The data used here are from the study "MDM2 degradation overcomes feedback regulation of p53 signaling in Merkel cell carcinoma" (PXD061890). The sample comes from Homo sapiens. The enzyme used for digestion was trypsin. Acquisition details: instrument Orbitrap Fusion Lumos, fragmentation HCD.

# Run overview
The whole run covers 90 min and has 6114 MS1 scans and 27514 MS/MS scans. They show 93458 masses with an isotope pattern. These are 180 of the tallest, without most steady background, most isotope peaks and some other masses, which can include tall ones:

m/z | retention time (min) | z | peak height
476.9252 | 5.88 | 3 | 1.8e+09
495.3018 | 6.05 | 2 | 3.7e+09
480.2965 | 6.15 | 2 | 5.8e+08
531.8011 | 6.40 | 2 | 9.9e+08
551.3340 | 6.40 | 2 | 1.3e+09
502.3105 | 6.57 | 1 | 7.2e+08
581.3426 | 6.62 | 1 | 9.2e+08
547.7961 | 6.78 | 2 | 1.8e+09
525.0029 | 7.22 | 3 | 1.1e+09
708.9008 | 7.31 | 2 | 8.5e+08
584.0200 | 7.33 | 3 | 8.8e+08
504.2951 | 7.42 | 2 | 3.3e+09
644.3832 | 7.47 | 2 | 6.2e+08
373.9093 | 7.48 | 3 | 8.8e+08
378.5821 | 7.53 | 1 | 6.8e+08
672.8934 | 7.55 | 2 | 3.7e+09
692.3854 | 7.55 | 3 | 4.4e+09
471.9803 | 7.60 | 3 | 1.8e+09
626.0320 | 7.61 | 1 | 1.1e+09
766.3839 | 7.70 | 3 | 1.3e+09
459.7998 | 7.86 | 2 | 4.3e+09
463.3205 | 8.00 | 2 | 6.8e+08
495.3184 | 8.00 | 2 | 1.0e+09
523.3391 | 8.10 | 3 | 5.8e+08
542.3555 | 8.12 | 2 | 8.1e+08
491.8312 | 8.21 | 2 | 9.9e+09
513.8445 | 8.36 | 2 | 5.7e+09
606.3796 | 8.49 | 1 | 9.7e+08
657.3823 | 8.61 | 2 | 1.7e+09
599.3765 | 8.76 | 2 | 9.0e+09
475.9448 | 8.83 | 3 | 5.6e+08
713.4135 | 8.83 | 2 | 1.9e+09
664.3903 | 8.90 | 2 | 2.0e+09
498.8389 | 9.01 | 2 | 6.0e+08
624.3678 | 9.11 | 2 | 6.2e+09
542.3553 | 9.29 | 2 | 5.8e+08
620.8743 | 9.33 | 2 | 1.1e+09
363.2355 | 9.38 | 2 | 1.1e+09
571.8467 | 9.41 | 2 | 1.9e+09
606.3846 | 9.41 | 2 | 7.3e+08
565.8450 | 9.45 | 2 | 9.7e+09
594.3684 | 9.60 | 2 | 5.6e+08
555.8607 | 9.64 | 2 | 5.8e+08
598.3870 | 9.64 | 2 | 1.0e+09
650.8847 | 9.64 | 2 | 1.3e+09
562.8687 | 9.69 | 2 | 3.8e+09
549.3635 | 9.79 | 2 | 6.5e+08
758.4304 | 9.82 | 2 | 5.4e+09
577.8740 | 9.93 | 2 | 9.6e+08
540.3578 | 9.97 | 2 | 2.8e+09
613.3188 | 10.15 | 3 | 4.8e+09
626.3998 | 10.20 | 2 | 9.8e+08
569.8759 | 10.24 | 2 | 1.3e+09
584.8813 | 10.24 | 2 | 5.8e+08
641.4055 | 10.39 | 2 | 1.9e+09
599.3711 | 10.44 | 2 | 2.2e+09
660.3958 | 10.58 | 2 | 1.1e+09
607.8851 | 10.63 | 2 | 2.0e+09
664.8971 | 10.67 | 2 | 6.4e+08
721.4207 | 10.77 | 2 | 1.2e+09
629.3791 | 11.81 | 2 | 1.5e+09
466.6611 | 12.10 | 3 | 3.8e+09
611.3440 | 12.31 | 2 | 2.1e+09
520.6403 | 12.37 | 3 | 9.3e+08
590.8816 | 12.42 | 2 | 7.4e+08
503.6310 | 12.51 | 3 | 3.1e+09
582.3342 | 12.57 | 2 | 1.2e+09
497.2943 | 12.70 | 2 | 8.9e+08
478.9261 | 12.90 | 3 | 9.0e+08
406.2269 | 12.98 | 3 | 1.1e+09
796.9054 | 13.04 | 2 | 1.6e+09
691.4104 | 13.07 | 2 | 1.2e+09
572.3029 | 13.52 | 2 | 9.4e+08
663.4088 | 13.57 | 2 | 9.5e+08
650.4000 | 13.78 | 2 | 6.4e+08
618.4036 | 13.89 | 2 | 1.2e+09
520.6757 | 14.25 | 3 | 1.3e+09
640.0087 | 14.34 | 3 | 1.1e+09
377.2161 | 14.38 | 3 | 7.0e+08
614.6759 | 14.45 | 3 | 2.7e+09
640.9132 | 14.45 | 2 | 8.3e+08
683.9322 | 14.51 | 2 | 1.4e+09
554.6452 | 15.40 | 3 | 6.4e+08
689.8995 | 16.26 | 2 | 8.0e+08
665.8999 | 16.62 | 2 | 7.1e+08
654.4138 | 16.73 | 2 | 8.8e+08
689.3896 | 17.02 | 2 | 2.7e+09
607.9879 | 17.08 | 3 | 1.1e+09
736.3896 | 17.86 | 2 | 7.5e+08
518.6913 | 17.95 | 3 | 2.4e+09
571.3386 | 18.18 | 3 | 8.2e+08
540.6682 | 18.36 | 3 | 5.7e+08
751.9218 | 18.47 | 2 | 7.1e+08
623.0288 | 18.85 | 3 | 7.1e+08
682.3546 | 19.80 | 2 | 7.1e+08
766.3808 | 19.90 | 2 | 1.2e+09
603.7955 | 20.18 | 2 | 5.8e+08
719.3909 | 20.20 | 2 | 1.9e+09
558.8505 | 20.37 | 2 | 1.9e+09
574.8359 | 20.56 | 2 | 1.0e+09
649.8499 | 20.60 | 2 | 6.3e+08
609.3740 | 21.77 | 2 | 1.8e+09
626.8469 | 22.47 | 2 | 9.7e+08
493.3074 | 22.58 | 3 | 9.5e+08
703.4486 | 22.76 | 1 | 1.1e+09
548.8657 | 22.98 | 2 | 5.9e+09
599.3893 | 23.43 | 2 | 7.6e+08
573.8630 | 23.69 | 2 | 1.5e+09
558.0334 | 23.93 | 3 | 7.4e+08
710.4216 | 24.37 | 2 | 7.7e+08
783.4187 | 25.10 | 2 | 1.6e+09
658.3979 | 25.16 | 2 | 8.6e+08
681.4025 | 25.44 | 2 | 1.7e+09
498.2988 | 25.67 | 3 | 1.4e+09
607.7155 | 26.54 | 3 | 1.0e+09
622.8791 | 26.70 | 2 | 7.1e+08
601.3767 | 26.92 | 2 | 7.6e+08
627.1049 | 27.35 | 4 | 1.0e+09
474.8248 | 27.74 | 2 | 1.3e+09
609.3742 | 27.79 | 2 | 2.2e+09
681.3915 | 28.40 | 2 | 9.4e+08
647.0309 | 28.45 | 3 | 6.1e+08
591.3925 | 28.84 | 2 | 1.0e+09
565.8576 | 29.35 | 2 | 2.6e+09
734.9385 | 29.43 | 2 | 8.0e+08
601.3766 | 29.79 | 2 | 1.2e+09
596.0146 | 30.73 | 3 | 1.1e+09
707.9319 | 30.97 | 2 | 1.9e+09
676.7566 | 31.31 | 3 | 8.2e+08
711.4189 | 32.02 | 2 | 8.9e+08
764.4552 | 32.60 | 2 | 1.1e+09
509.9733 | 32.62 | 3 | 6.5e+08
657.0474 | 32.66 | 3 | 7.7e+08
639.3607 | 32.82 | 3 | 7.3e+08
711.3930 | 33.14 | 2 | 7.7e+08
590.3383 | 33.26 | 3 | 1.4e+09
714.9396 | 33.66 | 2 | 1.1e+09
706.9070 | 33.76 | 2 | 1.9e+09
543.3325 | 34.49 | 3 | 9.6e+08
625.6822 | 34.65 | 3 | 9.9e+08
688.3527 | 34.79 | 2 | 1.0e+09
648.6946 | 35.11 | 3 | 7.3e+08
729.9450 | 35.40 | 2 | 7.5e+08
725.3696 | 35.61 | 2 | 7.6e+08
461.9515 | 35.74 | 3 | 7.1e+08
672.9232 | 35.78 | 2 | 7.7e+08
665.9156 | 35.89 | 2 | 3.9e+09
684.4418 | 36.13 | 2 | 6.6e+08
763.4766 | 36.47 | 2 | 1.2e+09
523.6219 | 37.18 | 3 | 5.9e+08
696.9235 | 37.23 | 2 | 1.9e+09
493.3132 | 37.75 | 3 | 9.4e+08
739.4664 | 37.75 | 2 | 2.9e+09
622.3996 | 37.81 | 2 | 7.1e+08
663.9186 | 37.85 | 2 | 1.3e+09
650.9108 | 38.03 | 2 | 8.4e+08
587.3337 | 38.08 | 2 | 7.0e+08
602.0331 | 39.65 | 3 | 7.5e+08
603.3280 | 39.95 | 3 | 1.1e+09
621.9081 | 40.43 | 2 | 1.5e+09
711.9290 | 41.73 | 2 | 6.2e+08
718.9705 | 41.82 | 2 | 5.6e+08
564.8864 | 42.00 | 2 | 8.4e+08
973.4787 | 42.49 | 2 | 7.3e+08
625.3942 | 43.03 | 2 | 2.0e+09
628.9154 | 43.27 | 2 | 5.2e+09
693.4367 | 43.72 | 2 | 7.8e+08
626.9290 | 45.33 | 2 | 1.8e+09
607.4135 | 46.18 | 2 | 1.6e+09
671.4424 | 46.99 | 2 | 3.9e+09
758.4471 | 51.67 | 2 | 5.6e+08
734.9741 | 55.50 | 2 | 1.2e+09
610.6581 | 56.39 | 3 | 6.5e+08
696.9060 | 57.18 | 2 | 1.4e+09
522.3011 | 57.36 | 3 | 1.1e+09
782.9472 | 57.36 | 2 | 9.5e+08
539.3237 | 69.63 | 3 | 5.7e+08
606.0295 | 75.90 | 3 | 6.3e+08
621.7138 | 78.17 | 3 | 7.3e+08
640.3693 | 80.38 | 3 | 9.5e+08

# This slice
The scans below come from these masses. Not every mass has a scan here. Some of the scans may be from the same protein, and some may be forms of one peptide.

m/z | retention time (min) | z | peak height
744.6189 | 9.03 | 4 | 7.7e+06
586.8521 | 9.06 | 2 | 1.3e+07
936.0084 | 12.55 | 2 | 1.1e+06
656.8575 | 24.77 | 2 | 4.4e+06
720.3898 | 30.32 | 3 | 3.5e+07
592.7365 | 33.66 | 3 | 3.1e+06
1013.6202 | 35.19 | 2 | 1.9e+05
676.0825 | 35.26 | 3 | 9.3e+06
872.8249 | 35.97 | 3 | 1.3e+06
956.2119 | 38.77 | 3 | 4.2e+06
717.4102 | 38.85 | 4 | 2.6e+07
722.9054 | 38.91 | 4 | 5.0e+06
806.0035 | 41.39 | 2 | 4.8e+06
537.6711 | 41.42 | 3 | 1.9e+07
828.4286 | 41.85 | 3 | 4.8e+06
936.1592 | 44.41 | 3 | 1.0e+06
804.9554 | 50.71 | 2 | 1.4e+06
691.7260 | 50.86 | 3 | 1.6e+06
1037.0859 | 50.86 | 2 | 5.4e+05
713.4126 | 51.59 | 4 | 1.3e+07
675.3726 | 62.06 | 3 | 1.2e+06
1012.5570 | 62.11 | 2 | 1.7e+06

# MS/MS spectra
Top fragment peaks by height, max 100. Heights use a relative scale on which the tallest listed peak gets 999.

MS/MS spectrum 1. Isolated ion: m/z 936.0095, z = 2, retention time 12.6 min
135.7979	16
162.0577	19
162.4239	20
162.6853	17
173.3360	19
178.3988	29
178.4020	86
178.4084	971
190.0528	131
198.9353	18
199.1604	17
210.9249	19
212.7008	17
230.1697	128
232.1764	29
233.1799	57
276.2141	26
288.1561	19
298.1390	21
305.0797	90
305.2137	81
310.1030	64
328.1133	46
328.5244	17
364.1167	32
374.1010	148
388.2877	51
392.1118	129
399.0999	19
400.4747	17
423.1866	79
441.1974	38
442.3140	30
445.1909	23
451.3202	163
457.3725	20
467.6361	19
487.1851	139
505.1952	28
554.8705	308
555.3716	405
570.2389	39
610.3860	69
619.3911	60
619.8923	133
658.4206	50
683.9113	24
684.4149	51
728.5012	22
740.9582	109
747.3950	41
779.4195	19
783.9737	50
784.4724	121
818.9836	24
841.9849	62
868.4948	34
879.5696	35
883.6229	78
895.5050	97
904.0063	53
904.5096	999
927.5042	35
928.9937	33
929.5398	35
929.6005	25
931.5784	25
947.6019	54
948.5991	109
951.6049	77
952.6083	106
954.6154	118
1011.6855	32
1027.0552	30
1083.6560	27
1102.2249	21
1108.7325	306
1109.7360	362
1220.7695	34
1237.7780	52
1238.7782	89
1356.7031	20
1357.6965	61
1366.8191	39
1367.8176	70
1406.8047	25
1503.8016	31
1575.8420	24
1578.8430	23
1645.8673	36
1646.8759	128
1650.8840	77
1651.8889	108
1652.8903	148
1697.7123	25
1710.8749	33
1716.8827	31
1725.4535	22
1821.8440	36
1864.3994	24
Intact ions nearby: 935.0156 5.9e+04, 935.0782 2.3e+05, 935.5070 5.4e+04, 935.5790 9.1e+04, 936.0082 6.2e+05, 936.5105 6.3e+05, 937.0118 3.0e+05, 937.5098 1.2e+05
Proposed peptide: [+42.0106]-M[+15.9949]DSLEEPQK[+304.2071]K[+304.2071]
Conf.: 99%
Source protein: Activating transcription factor 7-interacting protein 1 (ATF7IP, Q6VMQ6)
Peak identities: 162.0577 = a_1; 190.0528 = b_1; 305.0797 = b_2; 305.2137 = cleaved tag; 328.1133 = b_3-CH4SO; 364.1167 = a_3; 374.1010 = b_3-H2O; 392.1118 = b_3; 441.1974 = b_4-CH4SO; 451.3202 = y_1; 487.1851 = b_4-H2O; 505.1952 = b_4; 570.2389 = b_5-CH4SO; 610.3860 = y_5-H2O++; 619.3911 = y_5++; 683.9113 = y_6++; 783.9737 = y_8++; 883.6229 = y_2; 904.0063 = prec-CH4SO++; 1011.6855 = y_3; 1108.7325 = y_4; 1109.7360 = y_4 M+1; 1237.7780 = y_5; 1356.7031 = b_9-CH4SO; 1366.8191 = y_6

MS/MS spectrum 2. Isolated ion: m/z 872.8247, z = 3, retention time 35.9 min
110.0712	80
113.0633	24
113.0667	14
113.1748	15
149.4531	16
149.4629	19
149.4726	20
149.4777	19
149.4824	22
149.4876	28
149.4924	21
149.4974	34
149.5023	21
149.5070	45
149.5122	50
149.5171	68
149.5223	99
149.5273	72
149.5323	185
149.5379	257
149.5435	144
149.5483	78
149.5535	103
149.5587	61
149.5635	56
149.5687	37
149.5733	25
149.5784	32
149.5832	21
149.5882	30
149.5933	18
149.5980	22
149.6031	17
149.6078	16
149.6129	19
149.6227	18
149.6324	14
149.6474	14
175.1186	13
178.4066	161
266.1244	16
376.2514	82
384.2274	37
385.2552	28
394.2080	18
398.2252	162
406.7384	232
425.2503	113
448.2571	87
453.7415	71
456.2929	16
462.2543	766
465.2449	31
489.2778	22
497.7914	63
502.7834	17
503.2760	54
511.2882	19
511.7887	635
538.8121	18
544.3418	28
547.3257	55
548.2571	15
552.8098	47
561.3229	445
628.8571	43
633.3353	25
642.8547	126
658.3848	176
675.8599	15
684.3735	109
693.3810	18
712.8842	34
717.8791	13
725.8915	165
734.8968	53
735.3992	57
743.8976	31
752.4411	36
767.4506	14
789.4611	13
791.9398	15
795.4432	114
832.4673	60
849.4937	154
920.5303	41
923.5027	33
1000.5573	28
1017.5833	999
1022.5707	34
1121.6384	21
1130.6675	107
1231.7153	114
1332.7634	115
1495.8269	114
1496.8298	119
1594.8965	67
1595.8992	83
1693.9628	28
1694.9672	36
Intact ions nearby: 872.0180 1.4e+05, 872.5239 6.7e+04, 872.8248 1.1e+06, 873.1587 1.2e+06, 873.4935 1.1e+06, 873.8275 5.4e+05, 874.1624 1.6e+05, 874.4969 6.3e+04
Proposed peptide: [+304.2071]-APANHQVVYTTLPAPPAQAPLR
Conf.: 99%
Source protein: Activating transcription factor 7-interacting protein 1 (ATF7IP, Q6VMQ6)
Peak identities: 110.0712 = H immonium; 175.1186 = y_1; 266.1244 = int. HQ; 376.2514 = b_1; 385.2552 = y_3; 394.2080 = int. PPAQ; 398.2252 = b_5++; 425.2503 = y_8++; 453.7415 = b_6-NH3++; 456.2929 = y_4; 462.2543 = b_6++; 465.2449 = int. PPAQA; 502.7834 = b_7-H2O++; 503.2760 = b_7-NH3++; 511.7887 = b_7++; 544.3418 = b_3; 548.2571 = int. PANHQ; 552.8098 = b_8-NH3++; 561.3229 = b_8++; 642.8547 = b_9++; 658.3848 = b_4; 684.3735 = b_10-H2O++; 693.3810 = b_10++; 734.8968 = b_11-H2O++; 735.3992 = b_11-H2O++ M+1; 743.8976 = b_11++; 752.4411 = y_7; 767.4506 = a_5; 795.4432 = b_5; 832.4673 = y_8-NH3; 849.4937 = y_8; 920.5303 = y_9; 923.5027 = b_6; 1000.5573 = y_10-NH3; 1017.5833 = y_10; 1022.5707 = b_7; 1121.6384 = b_8; 1130.6675 = y_11; 1231.7153 = y_12; 1332.7634 = y_13; 1495.8269 = y_14; 1496.8298 = y_14 M+1; 1594.8965 = y_15; 1595.8992 = y_15 M+1; 1693.9628 = y_16; 1694.9672 = y_16 M+1

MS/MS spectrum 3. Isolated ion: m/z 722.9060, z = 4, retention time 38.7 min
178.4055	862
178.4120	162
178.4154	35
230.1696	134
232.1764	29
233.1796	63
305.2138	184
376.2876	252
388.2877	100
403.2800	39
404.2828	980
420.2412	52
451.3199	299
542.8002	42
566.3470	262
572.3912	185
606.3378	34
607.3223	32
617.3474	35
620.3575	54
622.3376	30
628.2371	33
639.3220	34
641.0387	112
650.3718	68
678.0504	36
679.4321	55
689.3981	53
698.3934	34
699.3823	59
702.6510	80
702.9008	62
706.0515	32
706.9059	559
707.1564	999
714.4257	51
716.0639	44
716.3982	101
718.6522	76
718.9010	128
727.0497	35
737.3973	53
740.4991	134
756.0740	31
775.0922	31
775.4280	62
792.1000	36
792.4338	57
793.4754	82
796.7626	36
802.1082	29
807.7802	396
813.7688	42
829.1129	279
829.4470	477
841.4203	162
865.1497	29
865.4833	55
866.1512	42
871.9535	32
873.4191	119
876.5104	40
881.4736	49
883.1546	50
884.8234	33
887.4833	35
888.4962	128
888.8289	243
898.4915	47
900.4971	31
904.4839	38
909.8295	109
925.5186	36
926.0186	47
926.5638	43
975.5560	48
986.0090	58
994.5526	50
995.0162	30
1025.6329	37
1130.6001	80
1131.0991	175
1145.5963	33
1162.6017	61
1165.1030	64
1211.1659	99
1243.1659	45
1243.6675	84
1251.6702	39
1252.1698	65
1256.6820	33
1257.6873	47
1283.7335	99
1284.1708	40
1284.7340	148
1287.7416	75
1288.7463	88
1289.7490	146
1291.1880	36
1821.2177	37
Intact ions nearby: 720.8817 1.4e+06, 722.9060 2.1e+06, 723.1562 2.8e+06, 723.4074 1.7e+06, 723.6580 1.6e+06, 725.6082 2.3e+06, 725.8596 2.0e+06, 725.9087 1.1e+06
Proposed peptide: [+304.2071]-VPPIK[+304.2071]PNAGEESVM[+15.9949]NLDK[+304.2071] with a sodium ion in place of a proton (+21.982 Da); the site is not settled
Conf.: 90%
Source protein: Succinate dehydrogenase [ubiquinone] flavoprotein subunit, mitochondrial (SDHA, P31040)
Peak identities: 305.2138 = cleaved tag; 376.2876 = a_1; 404.2828 = b_1; 451.3199 = y_1; 566.3470 = y_2; 572.3912 = b_5++; 607.3223 = y_8-CH4SO++; 639.3220 = y_8++; 679.4321 = y_3; 706.9059 = prec-CH4SO++++; 707.1564 = prec-CH4SO++++ M+1; 718.6522 = prec-NH3++++; 718.9010 = prec-NH3++++ M+1; 740.4991 = int. PPIK[+304.2071]; 793.4754 = y_4; 796.7626 = y_16+++; 829.1129 = y_17+++; 829.4470 = y_17+++ M+1; 841.4203 = y_13-CH4SO++; 873.4191 = y_13++; 876.5104 = y_5-CH4SO; 925.5186 = b_12++; 926.0186 = b_12++ M+1; 1211.1659 = y_17-CH4SO++; 1243.1659 = y_17++; 1243.6675 = y_17++ M+1

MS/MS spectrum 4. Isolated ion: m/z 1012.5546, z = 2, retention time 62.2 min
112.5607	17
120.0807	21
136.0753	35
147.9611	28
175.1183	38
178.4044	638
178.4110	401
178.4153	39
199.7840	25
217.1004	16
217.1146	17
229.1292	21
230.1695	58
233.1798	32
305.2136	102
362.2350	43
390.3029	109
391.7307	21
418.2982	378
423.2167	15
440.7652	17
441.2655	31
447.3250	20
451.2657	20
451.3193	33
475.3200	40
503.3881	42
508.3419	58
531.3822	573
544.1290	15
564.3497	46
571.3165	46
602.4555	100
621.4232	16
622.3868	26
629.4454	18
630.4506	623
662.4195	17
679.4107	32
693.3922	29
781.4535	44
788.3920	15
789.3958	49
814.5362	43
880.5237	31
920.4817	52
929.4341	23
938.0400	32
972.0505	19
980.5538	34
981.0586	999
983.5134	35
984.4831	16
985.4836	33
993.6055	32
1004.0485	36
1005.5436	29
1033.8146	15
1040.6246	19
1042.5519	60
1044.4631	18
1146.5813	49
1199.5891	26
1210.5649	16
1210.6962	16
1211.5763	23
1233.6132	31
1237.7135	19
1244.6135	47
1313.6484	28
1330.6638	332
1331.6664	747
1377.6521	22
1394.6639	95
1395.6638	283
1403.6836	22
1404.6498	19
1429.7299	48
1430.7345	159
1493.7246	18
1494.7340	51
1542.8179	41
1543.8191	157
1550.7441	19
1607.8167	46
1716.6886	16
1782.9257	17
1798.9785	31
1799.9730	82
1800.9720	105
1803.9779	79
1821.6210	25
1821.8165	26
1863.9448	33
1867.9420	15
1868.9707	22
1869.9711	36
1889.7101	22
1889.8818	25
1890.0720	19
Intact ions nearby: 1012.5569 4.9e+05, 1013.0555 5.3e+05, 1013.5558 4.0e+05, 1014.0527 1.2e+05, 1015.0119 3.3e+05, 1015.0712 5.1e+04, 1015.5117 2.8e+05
Proposed peptide: [+304.2071]-LLVPSPEGM[+15.9949]SEIYLR
Conf.: 99%
Source protein: Fermitin family homolog 3 (FERMT3, Q86UX7)
Peak identities: 136.0753 = Y immonium; 175.1183 = y_1; 305.2136 = cleaved tag; 390.3029 = a_1; 418.2982 = b_1; 451.2657 = y_3; 503.3881 = a_2; 531.3822 = b_2; 564.3497 = y_4; 602.4555 = a_3; 630.4506 = b_3; 693.3922 = y_5; 814.5362 = b_5; 920.4817 = y_8-CH4SO; 980.5538 = prec-CH4SO++; 984.4831 = y_8; 1004.0485 = prec-NH3++; 1040.6246 = b_7; 1146.5813 = y_10-CH4SO; 1210.5649 = y_10; 1211.5763 = y_10 M+1; 1233.6132 = y_11-CH4SO; 1330.6638 = y_12-CH4SO; 1394.6639 = y_12; 1429.7299 = y_13-CH4SO; 1493.7246 = y_13; 1542.8179 = y_14-CH4SO

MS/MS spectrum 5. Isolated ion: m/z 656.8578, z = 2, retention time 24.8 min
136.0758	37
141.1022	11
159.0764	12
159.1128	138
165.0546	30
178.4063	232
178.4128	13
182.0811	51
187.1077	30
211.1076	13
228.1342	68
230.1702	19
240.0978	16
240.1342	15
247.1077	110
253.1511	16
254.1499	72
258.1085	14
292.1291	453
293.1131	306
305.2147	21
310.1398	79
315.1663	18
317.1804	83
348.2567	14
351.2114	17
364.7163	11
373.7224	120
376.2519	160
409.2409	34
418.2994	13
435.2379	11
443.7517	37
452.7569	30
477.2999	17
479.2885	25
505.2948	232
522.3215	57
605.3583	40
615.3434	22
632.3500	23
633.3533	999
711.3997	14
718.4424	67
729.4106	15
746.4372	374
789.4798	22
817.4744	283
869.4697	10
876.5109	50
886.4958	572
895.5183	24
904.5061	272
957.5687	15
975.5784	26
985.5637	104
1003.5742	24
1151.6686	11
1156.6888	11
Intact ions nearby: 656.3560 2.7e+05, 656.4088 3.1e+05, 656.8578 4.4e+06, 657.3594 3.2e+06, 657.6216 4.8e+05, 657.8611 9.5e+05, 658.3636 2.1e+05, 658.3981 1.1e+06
Proposed peptide: [+304.2071]-AEQLASVQY
Conf.: 99%
Source protein: Tight junction protein 1 (TJP1, Q07157)
Peak identities: 136.0758 = Y immonium; 159.0764 = int. AS; 159.1128 = int. SV-CO; 182.0811 = y_1; 187.1077 = int. SV; 228.1342 = int. VQ; 240.0978 = int. EQ-H2O; 258.1085 = int. EQ; 292.1291 = y_2-H2O; 293.1131 = y_2-NH3; 305.2147 = cleaved tag; 310.1398 = y_2; 315.1663 = int. SVQ; 348.2567 = a_1; 376.2519 = b_1; 477.2999 = a_2; 505.2948 = b_2; 605.3583 = a_3; 615.3434 = b_3-H2O; 633.3533 = b_3; 718.4424 = a_4; 729.4106 = b_4-NH3; 746.4372 = b_4; 789.4798 = a_5; 817.4744 = b_5; 876.5109 = a_6; 886.4958 = b_6-H2O; 904.5061 = b_6; 975.5784 = a_7; 985.5637 = b_7-H2O; 1003.5742 = b_7

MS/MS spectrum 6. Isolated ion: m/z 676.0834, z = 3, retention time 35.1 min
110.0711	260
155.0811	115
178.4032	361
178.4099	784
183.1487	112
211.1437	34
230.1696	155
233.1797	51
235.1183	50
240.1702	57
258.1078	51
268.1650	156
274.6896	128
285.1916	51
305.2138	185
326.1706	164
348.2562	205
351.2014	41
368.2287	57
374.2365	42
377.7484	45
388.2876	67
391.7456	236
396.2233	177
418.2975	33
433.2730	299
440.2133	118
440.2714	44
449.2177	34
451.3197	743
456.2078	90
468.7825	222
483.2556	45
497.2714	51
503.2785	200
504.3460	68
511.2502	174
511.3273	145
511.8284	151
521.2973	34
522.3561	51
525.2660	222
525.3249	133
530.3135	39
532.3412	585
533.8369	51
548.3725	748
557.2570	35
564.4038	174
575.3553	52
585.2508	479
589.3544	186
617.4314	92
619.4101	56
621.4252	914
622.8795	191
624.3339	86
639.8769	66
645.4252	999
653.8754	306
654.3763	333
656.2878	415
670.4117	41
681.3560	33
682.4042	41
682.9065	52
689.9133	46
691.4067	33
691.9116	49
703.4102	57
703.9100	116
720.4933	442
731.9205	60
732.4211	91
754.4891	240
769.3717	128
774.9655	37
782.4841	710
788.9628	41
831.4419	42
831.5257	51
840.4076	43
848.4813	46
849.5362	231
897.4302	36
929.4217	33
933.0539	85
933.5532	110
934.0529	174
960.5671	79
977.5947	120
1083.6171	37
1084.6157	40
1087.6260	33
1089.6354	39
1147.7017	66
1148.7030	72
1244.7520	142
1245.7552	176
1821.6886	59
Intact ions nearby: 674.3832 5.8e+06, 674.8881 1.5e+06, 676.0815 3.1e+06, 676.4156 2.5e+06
Proposed peptide: [+304.2071]-QVIHPGLQEVGLK[+304.2071]
Conf.: 99%
Source protein: MAX gene-associated protein (MGA, Q8IWI9)
Peak identities: 110.0711 = H immonium; 155.0811 = int. PG; 235.1183 = int. HP; 258.1078 = int. QE; 268.1650 = int. PGL; 305.2138 = cleaved tag; 391.7456 = b_4++; 396.2233 = int. PGLQ; 433.2730 = b_1; 440.2714 = b_5++; 451.3197 = y_1; 468.7825 = b_6++; 504.3460 = a_2; 525.2660 = int. PGLQE; 525.3249 = b_7++; 532.3412 = b_2; 564.4038 = y_2; 589.3544 = b_8++; 617.4314 = a_3; 621.4252 = y_3; 622.8795 = y_9++; 624.3339 = int. PGLQEV; 645.4252 = b_3; 653.8754 = b_9++; 654.3763 = b_9++ M+1; 670.4117 = prec-NH3+++; 682.4042 = y_10-H2O++; 682.9065 = y_10-H2O++ M+1; 691.4067 = y_10++; 691.9116 = y_10++ M+1; 703.4102 = b_10++; 720.4933 = y_4; 731.9205 = b_11++; 732.4211 = b_11++ M+1; 754.4891 = a_4; 782.4841 = b_4; 831.5257 = y_5-H2O; 849.5362 = y_5; 960.5671 = y_6-NH3; 977.5947 = y_6; 1147.7017 = y_8; 1148.7030 = y_8 M+1; 1244.7520 = y_9; 1245.7552 = y_9 M+1

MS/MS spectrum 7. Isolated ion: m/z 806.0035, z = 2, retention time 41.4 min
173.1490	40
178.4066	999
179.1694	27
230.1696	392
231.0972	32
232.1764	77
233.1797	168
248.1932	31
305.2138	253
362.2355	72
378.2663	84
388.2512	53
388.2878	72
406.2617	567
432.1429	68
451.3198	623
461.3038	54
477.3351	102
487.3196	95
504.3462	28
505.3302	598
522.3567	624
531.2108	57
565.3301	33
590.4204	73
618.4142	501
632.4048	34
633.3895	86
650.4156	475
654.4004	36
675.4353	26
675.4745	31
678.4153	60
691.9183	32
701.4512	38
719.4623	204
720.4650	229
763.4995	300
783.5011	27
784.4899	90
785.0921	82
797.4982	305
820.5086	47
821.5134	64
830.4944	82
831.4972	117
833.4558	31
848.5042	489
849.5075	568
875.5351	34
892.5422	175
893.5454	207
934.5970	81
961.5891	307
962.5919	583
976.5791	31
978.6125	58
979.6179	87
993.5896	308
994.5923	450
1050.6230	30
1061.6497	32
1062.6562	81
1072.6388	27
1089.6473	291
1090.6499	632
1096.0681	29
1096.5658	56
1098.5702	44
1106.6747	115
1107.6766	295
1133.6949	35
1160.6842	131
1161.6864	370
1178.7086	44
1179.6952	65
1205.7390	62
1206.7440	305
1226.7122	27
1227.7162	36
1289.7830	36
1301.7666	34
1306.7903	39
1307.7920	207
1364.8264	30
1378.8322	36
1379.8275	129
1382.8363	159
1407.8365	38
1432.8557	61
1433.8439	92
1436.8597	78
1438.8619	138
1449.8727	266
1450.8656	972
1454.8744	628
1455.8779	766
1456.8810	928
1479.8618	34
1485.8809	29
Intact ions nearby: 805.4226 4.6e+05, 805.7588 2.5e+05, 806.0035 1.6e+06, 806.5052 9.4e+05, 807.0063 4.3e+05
Proposed peptide: [+304.2071]-TVLTELQAK[+304.2071]
Conf.: 99%
Source protein: Activating transcription factor 7-interacting protein 1 (ATF7IP, Q6VMQ6)
Peak identities: 305.2138 = cleaved tag; 378.2663 = a_1; 406.2617 = b_1; 451.3198 = y_1; 477.3351 = a_2; 487.3196 = b_2-H2O; 504.3462 = y_2-H2O; 505.3302 = b_2; 522.3567 = y_2; 590.4204 = a_3; 618.4142 = b_3; 632.4048 = y_3-H2O; 633.3895 = y_3-NH3; 650.4156 = y_3; 701.4512 = b_4-H2O; 719.4623 = b_4; 763.4995 = y_4; 820.5086 = a_5; 830.4944 = b_5-H2O; 848.5042 = b_5; 892.5422 = y_5; 961.5891 = b_6; 993.5896 = y_6; 1061.6497 = a_7; 1089.6473 = b_7; 1106.6747 = y_7; 1160.6842 = b_8; 1205.7390 = y_8

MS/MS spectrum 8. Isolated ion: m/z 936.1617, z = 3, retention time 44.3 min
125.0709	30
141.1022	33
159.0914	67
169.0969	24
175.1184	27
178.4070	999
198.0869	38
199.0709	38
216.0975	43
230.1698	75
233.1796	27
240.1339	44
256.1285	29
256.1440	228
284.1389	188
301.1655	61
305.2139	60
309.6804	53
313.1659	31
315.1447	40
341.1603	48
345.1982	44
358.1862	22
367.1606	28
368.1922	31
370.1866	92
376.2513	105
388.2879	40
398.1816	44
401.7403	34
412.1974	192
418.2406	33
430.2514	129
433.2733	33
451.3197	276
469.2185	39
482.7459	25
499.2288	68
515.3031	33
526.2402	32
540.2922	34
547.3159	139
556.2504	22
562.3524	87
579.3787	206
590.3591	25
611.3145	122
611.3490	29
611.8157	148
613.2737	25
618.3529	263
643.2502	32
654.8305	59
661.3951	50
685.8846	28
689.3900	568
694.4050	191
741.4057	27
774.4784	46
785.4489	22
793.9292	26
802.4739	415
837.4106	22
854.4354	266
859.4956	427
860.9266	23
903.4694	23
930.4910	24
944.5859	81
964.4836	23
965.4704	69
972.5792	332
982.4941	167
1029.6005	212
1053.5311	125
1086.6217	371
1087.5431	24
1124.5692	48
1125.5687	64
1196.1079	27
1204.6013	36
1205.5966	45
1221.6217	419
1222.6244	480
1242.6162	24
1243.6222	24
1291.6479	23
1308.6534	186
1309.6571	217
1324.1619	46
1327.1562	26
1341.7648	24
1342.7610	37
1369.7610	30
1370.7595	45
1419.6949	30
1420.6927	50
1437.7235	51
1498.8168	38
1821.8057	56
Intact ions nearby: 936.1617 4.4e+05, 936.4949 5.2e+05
Proposed peptide: no reliable match

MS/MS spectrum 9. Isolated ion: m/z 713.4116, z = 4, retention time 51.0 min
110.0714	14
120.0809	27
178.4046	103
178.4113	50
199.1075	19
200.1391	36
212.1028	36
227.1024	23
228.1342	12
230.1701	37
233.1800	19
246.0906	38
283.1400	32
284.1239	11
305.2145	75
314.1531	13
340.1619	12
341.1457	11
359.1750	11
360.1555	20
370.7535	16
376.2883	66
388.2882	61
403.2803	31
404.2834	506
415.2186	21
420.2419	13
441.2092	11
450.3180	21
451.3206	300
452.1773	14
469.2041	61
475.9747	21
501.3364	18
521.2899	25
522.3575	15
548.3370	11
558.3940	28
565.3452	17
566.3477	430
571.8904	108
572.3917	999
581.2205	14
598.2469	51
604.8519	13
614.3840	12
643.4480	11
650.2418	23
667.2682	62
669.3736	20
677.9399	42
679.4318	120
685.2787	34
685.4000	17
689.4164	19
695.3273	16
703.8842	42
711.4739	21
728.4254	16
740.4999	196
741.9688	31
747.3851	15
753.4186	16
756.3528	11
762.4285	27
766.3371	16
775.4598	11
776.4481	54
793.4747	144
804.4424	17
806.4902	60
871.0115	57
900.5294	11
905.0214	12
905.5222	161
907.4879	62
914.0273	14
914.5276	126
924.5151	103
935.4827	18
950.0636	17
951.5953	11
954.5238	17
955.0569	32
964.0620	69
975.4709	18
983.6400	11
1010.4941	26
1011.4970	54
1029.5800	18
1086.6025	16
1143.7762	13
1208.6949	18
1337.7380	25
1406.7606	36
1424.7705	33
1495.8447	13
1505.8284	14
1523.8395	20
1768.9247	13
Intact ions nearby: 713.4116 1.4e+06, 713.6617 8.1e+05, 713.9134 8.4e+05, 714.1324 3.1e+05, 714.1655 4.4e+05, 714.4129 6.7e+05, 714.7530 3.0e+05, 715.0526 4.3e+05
Compared with scan 3, this peptide measures about 37.98 Da lighter. Recurring here: scan 3's b_1, b_5++, y_1, y_2, y_3 and y_4.
Proposed peptide: [+304.2071]-VPPIK[+304.2071]PNAGEESVMNLDK[+304.2071]
Conf.: 99%
Source protein: Succinate dehydrogenase [ubiquinone] flavoprotein subunit, mitochondrial (SDHA, P31040)
Peak identities: 200.1391 = int. NL-CO; 212.1028 = int. PN; 228.1342 = int. NL; 246.0906 = int. MN; 283.1400 = int. PNA; 305.2145 = cleaved tag; 340.1619 = int. PNAG; 359.1750 = int. MNL; 376.2883 = a_1; 404.2834 = b_1; 451.3206 = y_1; 469.2041 = int. PNAGE; 501.3364 = b_2; 548.3370 = y_2-H2O; 566.3477 = y_2; 572.3917 = b_5++; 598.2469 = int. PNAGEE; 643.4480 = int. PIK[+304.2071]; 677.9399 = b_7++; 679.4318 = y_3; 711.4739 = b_4; 740.4999 = int. PPIK[+304.2071]; 741.9688 = b_9++; 775.4598 = y_4-H2O; 776.4481 = y_4-NH3; 793.4747 = y_4; 806.4902 = b_10++; 871.0115 = b_11++; 905.5222 = b_12-H2O++; 907.4879 = y_5-NH3; 914.5276 = b_12++; 924.5151 = y_5; 951.5953 = int. PPIK[+304.2071]PN; 955.0569 = b_13-H2O++; 964.0620 = b_13++; 1029.5800 = b_14++; 1086.6025 = b_15++; 1143.7762 = b_5

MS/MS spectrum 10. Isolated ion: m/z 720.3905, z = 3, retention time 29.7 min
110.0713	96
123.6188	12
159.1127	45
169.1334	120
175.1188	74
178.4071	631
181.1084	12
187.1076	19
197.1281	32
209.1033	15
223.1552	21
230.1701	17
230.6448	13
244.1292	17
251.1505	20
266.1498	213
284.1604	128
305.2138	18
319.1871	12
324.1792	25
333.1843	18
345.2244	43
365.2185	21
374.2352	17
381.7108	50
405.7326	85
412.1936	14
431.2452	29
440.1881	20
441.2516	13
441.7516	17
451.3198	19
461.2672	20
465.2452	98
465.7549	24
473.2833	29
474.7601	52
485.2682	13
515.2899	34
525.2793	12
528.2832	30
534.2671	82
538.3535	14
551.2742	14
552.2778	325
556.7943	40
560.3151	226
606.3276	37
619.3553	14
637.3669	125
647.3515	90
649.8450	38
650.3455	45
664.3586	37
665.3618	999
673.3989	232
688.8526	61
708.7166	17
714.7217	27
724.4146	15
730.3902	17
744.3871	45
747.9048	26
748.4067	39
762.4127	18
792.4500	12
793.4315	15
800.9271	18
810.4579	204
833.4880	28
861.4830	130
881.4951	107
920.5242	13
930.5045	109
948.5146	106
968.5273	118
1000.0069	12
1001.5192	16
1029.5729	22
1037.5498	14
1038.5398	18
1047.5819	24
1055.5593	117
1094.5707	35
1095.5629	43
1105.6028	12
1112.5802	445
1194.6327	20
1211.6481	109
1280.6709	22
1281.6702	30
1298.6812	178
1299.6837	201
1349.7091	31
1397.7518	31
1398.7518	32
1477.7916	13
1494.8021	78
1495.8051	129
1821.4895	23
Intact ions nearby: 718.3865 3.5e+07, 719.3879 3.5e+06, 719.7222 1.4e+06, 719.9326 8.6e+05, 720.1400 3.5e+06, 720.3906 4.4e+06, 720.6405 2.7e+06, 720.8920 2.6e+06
Proposed peptide: [+304.2071]-C[+57.0215]SLPVSVGSSAHLSQGLR
Conf.: 99%
Source protein: Actin-binding LIM protein 2 (ABLIM2, Q6H8Q1)
Peak identities: 110.0713 = H immonium; 159.1127 = int. VS-CO; 169.1334 = int. PV-CO; 175.1188 = y_1; 181.1084 = int. AH-CO; 187.1076 = int. VS; 197.1281 = int. PV; 209.1033 = int. AH; 223.1552 = int. HL-CO; 244.1292 = int. SVG; 251.1505 = int. HL; 266.1498 = int. PVS-H2O; 284.1604 = int. PVS; 305.2138 = cleaved tag; 345.2244 = y_3; 405.7326 = y_7++; 441.2516 = y_8++; 465.2452 = b_1; 473.2833 = y_4; 528.2832 = y_10++; 534.2671 = b_2-H2O; 552.2778 = b_2; 556.7943 = y_11++; 560.3151 = y_5; 606.3276 = y_12++; 637.3669 = a_3; 647.3515 = b_3-H2O; 649.8450 = y_13++; 650.3455 = y_13++ M+1; 665.3618 = b_3; 673.3989 = y_6; 714.7217 = prec-NH3+++; 747.9048 = y_15++; 748.4067 = y_15++ M+1; 762.4127 = b_4; 792.4500 = y_7-H2O; 793.4315 = y_7-NH3; 810.4579 = y_7; 833.4880 = a_5; 861.4830 = b_5; 881.4951 = y_8; 920.5242 = a_6; 930.5045 = b_6-H2O; 948.5146 = b_6; 968.5273 = y_9; 1029.5729 = b_7-H2O; 1037.5498 = y_10-H2O; 1038.5398 = y_10-NH3; 1047.5819 = b_7; 1055.5593 = y_10; 1094.5707 = y_11-H2O; 1095.5629 = y_11-NH3; 1112.5802 = y_11; 1194.6327 = y_12-NH3; 1211.6481 = y_12; 1280.6709 = y_13-H2O; 1281.6702 = y_13-H2O M+1; 1298.6812 = y_13; 1299.6837 = y_13 M+1; 1349.7091 = b_11; 1397.7518 = y_14; 1398.7518 = y_14 M+1; 1494.8021 = y_15; 1495.8051 = y_15 M+1

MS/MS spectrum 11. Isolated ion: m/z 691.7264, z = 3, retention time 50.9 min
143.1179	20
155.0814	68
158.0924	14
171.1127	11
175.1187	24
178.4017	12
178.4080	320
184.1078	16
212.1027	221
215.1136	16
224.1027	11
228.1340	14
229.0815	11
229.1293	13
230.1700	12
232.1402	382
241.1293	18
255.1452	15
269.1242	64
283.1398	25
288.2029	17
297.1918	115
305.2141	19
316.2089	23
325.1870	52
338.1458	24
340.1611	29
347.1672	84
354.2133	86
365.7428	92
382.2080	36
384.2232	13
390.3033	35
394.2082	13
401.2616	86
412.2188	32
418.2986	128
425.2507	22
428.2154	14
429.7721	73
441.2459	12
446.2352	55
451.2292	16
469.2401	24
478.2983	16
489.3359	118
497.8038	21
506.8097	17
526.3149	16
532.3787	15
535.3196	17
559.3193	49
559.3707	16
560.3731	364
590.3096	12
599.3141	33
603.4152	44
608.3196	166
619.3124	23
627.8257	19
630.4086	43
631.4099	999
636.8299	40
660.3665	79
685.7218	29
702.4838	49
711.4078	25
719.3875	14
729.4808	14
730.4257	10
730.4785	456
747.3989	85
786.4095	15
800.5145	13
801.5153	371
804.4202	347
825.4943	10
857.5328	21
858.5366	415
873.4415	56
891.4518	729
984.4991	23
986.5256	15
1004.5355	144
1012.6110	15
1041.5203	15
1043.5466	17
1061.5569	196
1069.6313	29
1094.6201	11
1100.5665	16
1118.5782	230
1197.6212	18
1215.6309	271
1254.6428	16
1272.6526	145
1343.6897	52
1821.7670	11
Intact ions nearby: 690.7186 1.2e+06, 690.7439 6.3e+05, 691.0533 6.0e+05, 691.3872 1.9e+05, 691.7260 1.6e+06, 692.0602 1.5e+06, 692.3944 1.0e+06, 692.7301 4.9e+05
Proposed peptide: [+304.2071]-LAAAVAGPGGLSGSTLVDGR
Conf.: 99%
Source protein: Ubiquitin carboxyl-terminal hydrolase 24 (USP24, Q9UPU5)
Peak identities: 143.1179 = int. AV-CO; 155.0814 = int. GP; 158.0924 = y_1-NH3; 171.1127 = int. AV; 175.1187 = y_1; 212.1027 = int. GPG; 215.1136 = y_2-NH3; 228.1340 = int. VAG; 232.1402 = y_2; 269.1242 = int. GPGG; 283.1398 = int. AGPG; 305.2141 = cleaved tag; 325.1870 = int. VAGP; 347.1672 = y_3; 390.3033 = a_1; 412.2188 = int. PGGLS; 418.2986 = b_1; 446.2352 = y_4; 469.2401 = int. PGGLSG; 489.3359 = b_2; 532.3787 = a_3; 559.3193 = y_5; 560.3731 = b_3; 599.3141 = y_13-H2O++; 603.4152 = a_4; 608.3196 = y_13++; 627.8257 = y_14-H2O++; 631.4099 = b_4; 636.8299 = y_14++; 660.3665 = y_6; 685.7218 = prec-H2O+++; 702.4838 = a_5; 730.4785 = b_5; 747.3989 = y_7; 786.4095 = y_8-H2O; 801.5153 = b_6; 804.4202 = y_8; 858.5366 = b_7; 873.4415 = y_9-H2O; 891.4518 = y_9; 986.5256 = y_10-H2O; 1004.5355 = y_10; 1012.6110 = b_9; 1043.5466 = y_11-H2O; 1061.5569 = y_11; 1069.6313 = b_10; 1100.5665 = y_12-H2O; 1118.5782 = y_12; 1197.6212 = y_13-H2O; 1215.6309 = y_13; 1254.6428 = y_14-H2O; 1272.6526 = y_14; 1343.6897 = y_15

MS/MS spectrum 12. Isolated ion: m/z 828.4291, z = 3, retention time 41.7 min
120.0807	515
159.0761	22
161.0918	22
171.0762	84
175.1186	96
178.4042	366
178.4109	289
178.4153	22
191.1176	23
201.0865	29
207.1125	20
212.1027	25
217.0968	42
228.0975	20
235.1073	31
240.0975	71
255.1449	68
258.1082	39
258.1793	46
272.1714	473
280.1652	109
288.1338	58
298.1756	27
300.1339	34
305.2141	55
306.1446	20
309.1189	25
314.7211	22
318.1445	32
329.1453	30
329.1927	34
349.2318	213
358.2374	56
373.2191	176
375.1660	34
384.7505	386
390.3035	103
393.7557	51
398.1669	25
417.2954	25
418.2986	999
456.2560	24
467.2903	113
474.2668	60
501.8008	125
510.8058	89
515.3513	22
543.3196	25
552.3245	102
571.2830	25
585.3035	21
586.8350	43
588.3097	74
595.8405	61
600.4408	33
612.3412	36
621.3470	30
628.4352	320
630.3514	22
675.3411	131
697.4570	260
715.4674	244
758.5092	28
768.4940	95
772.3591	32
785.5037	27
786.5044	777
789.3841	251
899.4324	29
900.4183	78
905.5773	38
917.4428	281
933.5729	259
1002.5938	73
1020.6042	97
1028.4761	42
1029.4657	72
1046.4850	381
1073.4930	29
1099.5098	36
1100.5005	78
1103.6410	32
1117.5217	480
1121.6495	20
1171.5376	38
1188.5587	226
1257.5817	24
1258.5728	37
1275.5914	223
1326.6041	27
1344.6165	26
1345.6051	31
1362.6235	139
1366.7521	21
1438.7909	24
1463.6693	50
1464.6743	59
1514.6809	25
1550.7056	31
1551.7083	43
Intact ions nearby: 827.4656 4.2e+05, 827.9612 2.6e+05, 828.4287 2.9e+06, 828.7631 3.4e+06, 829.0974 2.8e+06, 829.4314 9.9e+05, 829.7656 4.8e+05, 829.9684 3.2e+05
Proposed peptide: [+304.2071]-IPISAFSTSSAAEQNSNTTPR
Conf.: 99%
Source protein: Activating transcription factor 7-interacting protein 1 (ATF7IP, Q6VMQ6)
Peak identities: 120.0807 = F immonium; 159.0761 = int. SA; 175.1186 = y_1; 201.0865 = int. AE; 207.1125 = int. FS-CO; 217.0968 = int. FS-H2O; 235.1073 = int. FS; 240.0975 = int. EQ-H2O; 255.1449 = y_2-NH3; 258.1082 = int. EQ; 272.1714 = y_2; 280.1652 = int. PIS-H2O; 288.1338 = int. SAF-H2O; 298.1756 = int. PIS; 305.2141 = cleaved tag; 306.1446 = int. SAF; 329.1453 = int. AEQ; 373.2191 = y_3; 390.3035 = a_1; 418.2986 = b_1; 456.2560 = y_4-H2O; 474.2668 = y_4; 515.3513 = b_2; 571.2830 = y_5-NH3; 588.3097 = y_5; 600.4408 = a_3; 628.4352 = b_3; 675.3411 = y_6; 697.4570 = b_4-H2O; 715.4674 = b_4; 758.5092 = a_5; 768.4940 = b_5-H2O; 772.3591 = y_7-NH3; 786.5044 = b_5; 789.3841 = y_7; 899.4324 = y_8-H2O; 900.4183 = y_8-NH3; 905.5773 = a_6; 917.4428 = y_8; 933.5729 = b_6; 1002.5938 = b_7-H2O; 1020.6042 = b_7; 1028.4761 = y_9-H2O; 1029.4657 = y_9-NH3; 1046.4850 = y_9; 1099.5098 = y_10-H2O; 1100.5005 = y_10-NH3; 1103.6410 = b_8-H2O; 1117.5217 = y_10; 1121.6495 = b_8; 1171.5376 = y_11-NH3; 1188.5587 = y_11; 1257.5817 = y_12-H2O; 1258.5728 = y_12-NH3; 1275.5914 = y_12; 1344.6165 = y_13-H2O; 1345.6051 = y_13-NH3; 1362.6235 = y_13; 1366.7521 = b_11; 1463.6693 = y_14; 1464.6743 = y_14 M+1; 1550.7056 = y_15; 1551.7083 = y_15 M+1

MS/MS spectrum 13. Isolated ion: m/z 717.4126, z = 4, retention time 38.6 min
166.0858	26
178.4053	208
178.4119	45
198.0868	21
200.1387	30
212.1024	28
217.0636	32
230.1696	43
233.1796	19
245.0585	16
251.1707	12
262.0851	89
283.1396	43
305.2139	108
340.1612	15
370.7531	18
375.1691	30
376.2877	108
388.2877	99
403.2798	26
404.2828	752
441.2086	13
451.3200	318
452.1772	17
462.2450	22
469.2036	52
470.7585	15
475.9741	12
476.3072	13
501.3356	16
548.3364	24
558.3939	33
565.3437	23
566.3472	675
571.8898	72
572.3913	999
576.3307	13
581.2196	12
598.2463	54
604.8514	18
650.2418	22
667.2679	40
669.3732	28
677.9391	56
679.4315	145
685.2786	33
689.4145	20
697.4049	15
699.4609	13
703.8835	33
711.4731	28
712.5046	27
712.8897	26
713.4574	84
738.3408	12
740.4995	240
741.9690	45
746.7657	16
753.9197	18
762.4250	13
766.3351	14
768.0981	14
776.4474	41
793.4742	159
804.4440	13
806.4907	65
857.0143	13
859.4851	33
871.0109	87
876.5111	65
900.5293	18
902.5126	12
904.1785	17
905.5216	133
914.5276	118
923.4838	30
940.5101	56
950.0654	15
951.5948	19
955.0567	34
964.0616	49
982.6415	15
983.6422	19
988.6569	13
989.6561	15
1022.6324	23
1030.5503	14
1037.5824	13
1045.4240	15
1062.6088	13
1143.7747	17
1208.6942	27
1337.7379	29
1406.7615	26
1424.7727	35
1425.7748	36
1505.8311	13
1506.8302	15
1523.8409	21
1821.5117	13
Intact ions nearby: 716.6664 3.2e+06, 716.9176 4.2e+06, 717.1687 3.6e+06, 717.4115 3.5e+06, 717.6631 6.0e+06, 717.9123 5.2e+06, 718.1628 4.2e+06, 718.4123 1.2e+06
Relative to scan 9, this peptide measures about 16.00 Da heavier. Recurring here: that scan's b_10++, b_11++, b_12++, b_13++, y_1, y_2, y_3 and y_4. Moved by the same mass, divided by the ion's charge: scan 9's b_14++ to 1037.5824, y_5 to 940.5101.
Proposed peptide: [+304.2071]-VPPIK[+304.2071]PNAGEESVM[+15.9949]NLDK[+304.2071]
Conf.: 99%
Source protein: Succinate dehydrogenase [ubiquinone] flavoprotein subunit, mitochondrial (SDHA, P31040)
Peak identities: 212.1024 = int. PN; 262.0851 = int. M[+15.9949]N; 283.1396 = int. PNA; 305.2139 = cleaved tag; 340.1612 = int. PNAG; 375.1691 = int. M[+15.9949]NL; 376.2877 = a_1; 404.2828 = b_1; 451.3200 = y_1; 462.2450 = y_5-NH3++; 469.2036 = int. PNAGE; 470.7585 = y_5++; 501.3356 = b_2; 548.3364 = y_2-H2O; 566.3472 = y_2; 572.3913 = b_5++; 598.2463 = int. PNAGEE; 677.9391 = b_7++; 679.4315 = y_3; 711.4731 = b_4; 713.4574 = b_8++; 740.4995 = int. PPIK[+304.2071]; 741.9690 = b_9++; 776.4474 = y_4-NH3; 793.4742 = y_4; 806.4907 = b_10++; 871.0109 = b_11++; 876.5111 = y_5-CH4SO; 905.5216 = b_12-H2O++; 914.5276 = b_12++; 923.4838 = y_5-NH3; 940.5101 = y_5; 951.5948 = int. PPIK[+304.2071]PN; 955.0567 = b_13-H2O++; 964.0616 = b_13++; 1037.5824 = b_14++; 1062.6088 = y_7-CH4SO; 1143.7747 = b_5

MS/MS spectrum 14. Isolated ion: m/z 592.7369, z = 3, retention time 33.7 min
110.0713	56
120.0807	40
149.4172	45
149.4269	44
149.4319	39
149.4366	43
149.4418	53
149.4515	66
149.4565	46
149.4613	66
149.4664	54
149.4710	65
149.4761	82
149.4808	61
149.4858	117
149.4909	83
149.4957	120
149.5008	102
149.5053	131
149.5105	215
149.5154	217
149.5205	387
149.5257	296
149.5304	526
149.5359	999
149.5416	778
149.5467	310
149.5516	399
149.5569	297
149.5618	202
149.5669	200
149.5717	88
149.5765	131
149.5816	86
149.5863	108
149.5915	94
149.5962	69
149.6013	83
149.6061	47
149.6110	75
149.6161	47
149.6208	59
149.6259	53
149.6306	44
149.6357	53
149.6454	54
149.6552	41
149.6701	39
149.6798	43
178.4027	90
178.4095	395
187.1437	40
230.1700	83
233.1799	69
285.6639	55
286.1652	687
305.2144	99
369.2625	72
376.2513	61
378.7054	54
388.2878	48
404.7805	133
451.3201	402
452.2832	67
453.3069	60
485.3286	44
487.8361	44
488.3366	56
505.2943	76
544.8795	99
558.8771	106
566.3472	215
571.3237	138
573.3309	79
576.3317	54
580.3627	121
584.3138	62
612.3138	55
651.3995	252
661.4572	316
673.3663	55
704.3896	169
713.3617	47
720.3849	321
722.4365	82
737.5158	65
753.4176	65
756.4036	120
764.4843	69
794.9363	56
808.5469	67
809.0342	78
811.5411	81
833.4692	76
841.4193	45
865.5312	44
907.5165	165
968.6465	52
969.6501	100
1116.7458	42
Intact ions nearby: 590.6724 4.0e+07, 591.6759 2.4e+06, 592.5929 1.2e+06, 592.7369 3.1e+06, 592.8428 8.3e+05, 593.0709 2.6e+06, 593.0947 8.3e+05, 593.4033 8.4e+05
Proposed peptide: [+304.2071]-K[+304.2071]APPIPLK[+304.2071]
Conf.: 85%
Source protein: MAX gene-associated protein (MGA, Q8IWI9)
Peak identities: 305.2144 = cleaved tag; 369.2625 = b_1++; 404.7805 = b_2++; 451.3201 = y_1; 453.3069 = b_3++; 661.4572 = y_3; 737.5158 = b_1; 808.5469 = b_2; 968.6465 = y_6

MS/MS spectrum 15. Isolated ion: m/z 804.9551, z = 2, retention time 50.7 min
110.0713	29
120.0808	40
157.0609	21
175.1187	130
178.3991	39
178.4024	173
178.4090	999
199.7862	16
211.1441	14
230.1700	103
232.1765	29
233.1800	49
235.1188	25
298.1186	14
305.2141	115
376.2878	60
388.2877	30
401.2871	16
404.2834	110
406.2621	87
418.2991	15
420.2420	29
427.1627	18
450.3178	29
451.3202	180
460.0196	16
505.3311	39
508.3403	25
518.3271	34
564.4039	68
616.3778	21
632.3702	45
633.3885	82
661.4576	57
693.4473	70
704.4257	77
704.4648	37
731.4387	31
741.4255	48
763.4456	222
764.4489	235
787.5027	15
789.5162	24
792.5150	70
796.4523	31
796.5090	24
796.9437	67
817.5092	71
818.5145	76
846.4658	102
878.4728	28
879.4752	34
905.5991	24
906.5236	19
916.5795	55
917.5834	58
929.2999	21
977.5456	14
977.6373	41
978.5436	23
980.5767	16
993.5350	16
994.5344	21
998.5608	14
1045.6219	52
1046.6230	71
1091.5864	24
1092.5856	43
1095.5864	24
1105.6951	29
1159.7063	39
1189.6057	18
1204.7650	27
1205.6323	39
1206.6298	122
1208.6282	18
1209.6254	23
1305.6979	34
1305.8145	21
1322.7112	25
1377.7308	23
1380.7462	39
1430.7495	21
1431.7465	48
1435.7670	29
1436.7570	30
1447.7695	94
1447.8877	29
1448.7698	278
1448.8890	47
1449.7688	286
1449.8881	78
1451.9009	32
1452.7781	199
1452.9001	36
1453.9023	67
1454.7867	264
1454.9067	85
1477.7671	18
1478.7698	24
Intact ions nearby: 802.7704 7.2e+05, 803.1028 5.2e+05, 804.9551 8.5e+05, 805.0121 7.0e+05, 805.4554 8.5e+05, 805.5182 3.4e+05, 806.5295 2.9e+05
Proposed peptide: [+304.2071]-VNNVDFTNIIR
Conf.: 90%
Source protein: Tight junction protein 1 (TJP1, Q07157)
Peak identities: 120.0808 = F immonium; 175.1187 = y_1; 305.2141 = cleaved tag; 376.2878 = a_1; 401.2871 = y_3; 404.2834 = b_1; 518.3271 = b_2; 616.3778 = y_5; 632.3702 = b_3; 731.4387 = b_4; 763.4456 = y_6; 796.4523 = prec-NH3++; 846.4658 = b_5; 878.4728 = y_7; 977.5456 = y_8; 993.5350 = b_6; 1091.5864 = y_9; 1205.6323 = y_10; 1208.6282 = b_8; 1209.6254 = b_8 M+1

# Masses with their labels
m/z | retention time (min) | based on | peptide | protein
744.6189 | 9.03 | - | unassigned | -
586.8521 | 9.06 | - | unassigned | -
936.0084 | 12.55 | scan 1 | [+42.0106]-M[+15.9949]DSLEEPQK[+304.2071]K[+304.2071] | ATF7IP
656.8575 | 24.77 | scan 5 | [+304.2071]-AEQLASVQY | TJP1
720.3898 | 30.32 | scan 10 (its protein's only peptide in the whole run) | [+304.2071]-C[+57.0215]SLPVSVGSSAHLSQGLR | ABLIM2 (rests on one peptide)
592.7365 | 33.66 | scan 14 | [+304.2071]-K[+304.2071]APPIPLK[+304.2071] | MGA
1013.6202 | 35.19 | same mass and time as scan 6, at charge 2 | [+304.2071]-QVIHPGLQEVGLK[+304.2071] | MGA
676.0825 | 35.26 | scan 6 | [+304.2071]-QVIHPGLQEVGLK[+304.2071] | MGA
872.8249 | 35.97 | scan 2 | [+304.2071]-APANHQVVYTTLPAPPAQAPLR | ATF7IP
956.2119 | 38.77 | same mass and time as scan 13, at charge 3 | [+304.2071]-VPPIK[+304.2071]PNAGEESVM[+15.9949]NLDK[+304.2071] | SDHA
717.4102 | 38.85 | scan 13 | [+304.2071]-VPPIK[+304.2071]PNAGEESVM[+15.9949]NLDK[+304.2071] | SDHA
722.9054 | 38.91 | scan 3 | [+304.2071]-VPPIK[+304.2071]PNAGEESVM[+15.9949]NLDK[+304.2071] + a sodium ion in place of a proton (+21.982 Da) (site open) | SDHA
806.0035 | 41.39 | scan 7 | [+304.2071]-TVLTELQAK[+304.2071] | ATF7IP
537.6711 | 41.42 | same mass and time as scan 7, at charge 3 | [+304.2071]-TVLTELQAK[+304.2071] | ATF7IP
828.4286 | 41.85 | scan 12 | [+304.2071]-IPISAFSTSSAAEQNSNTTPR | ATF7IP
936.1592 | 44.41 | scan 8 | unassigned | -
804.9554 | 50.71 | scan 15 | [+304.2071]-VNNVDFTNIIR | TJP1
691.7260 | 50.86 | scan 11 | [+304.2071]-LAAAVAGPGGLSGSTLVDGR | USP24
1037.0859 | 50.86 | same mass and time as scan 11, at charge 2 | [+304.2071]-LAAAVAGPGGLSGSTLVDGR | USP24
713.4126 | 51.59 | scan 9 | [+304.2071]-VPPIK[+304.2071]PNAGEESVMNLDK[+304.2071] | SDHA
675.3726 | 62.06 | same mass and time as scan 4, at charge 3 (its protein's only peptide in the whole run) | [+304.2071]-LLVPSPEGM[+15.9949]SEIYLR | FERMT3 (rests on one peptide)
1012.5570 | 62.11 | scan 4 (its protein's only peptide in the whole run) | [+304.2071]-LLVPSPEGM[+15.9949]SEIYLR | FERMT3 (rests on one peptide)

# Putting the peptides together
- Scans 1, 2, 7 and 12: 4 peptides of Activating transcription factor 7-interacting protein 1 (ATF7IP, Q6VMQ6). These scans cover residues 1-10, 637-645, 911-931 and 1056-1077 of its 1270 residues.
- Scans 5 and 15: 2 peptides of Tight junction protein 1 (TJP1, Q07157). These scans cover residues 470-480 and 580-588 of its 1748 residues.
- Scans 6 and 14: 2 peptides of MAX gene-associated protein (MGA, Q8IWI9). These scans cover residues 721-733 and 2397-2404 of its 3065 residues.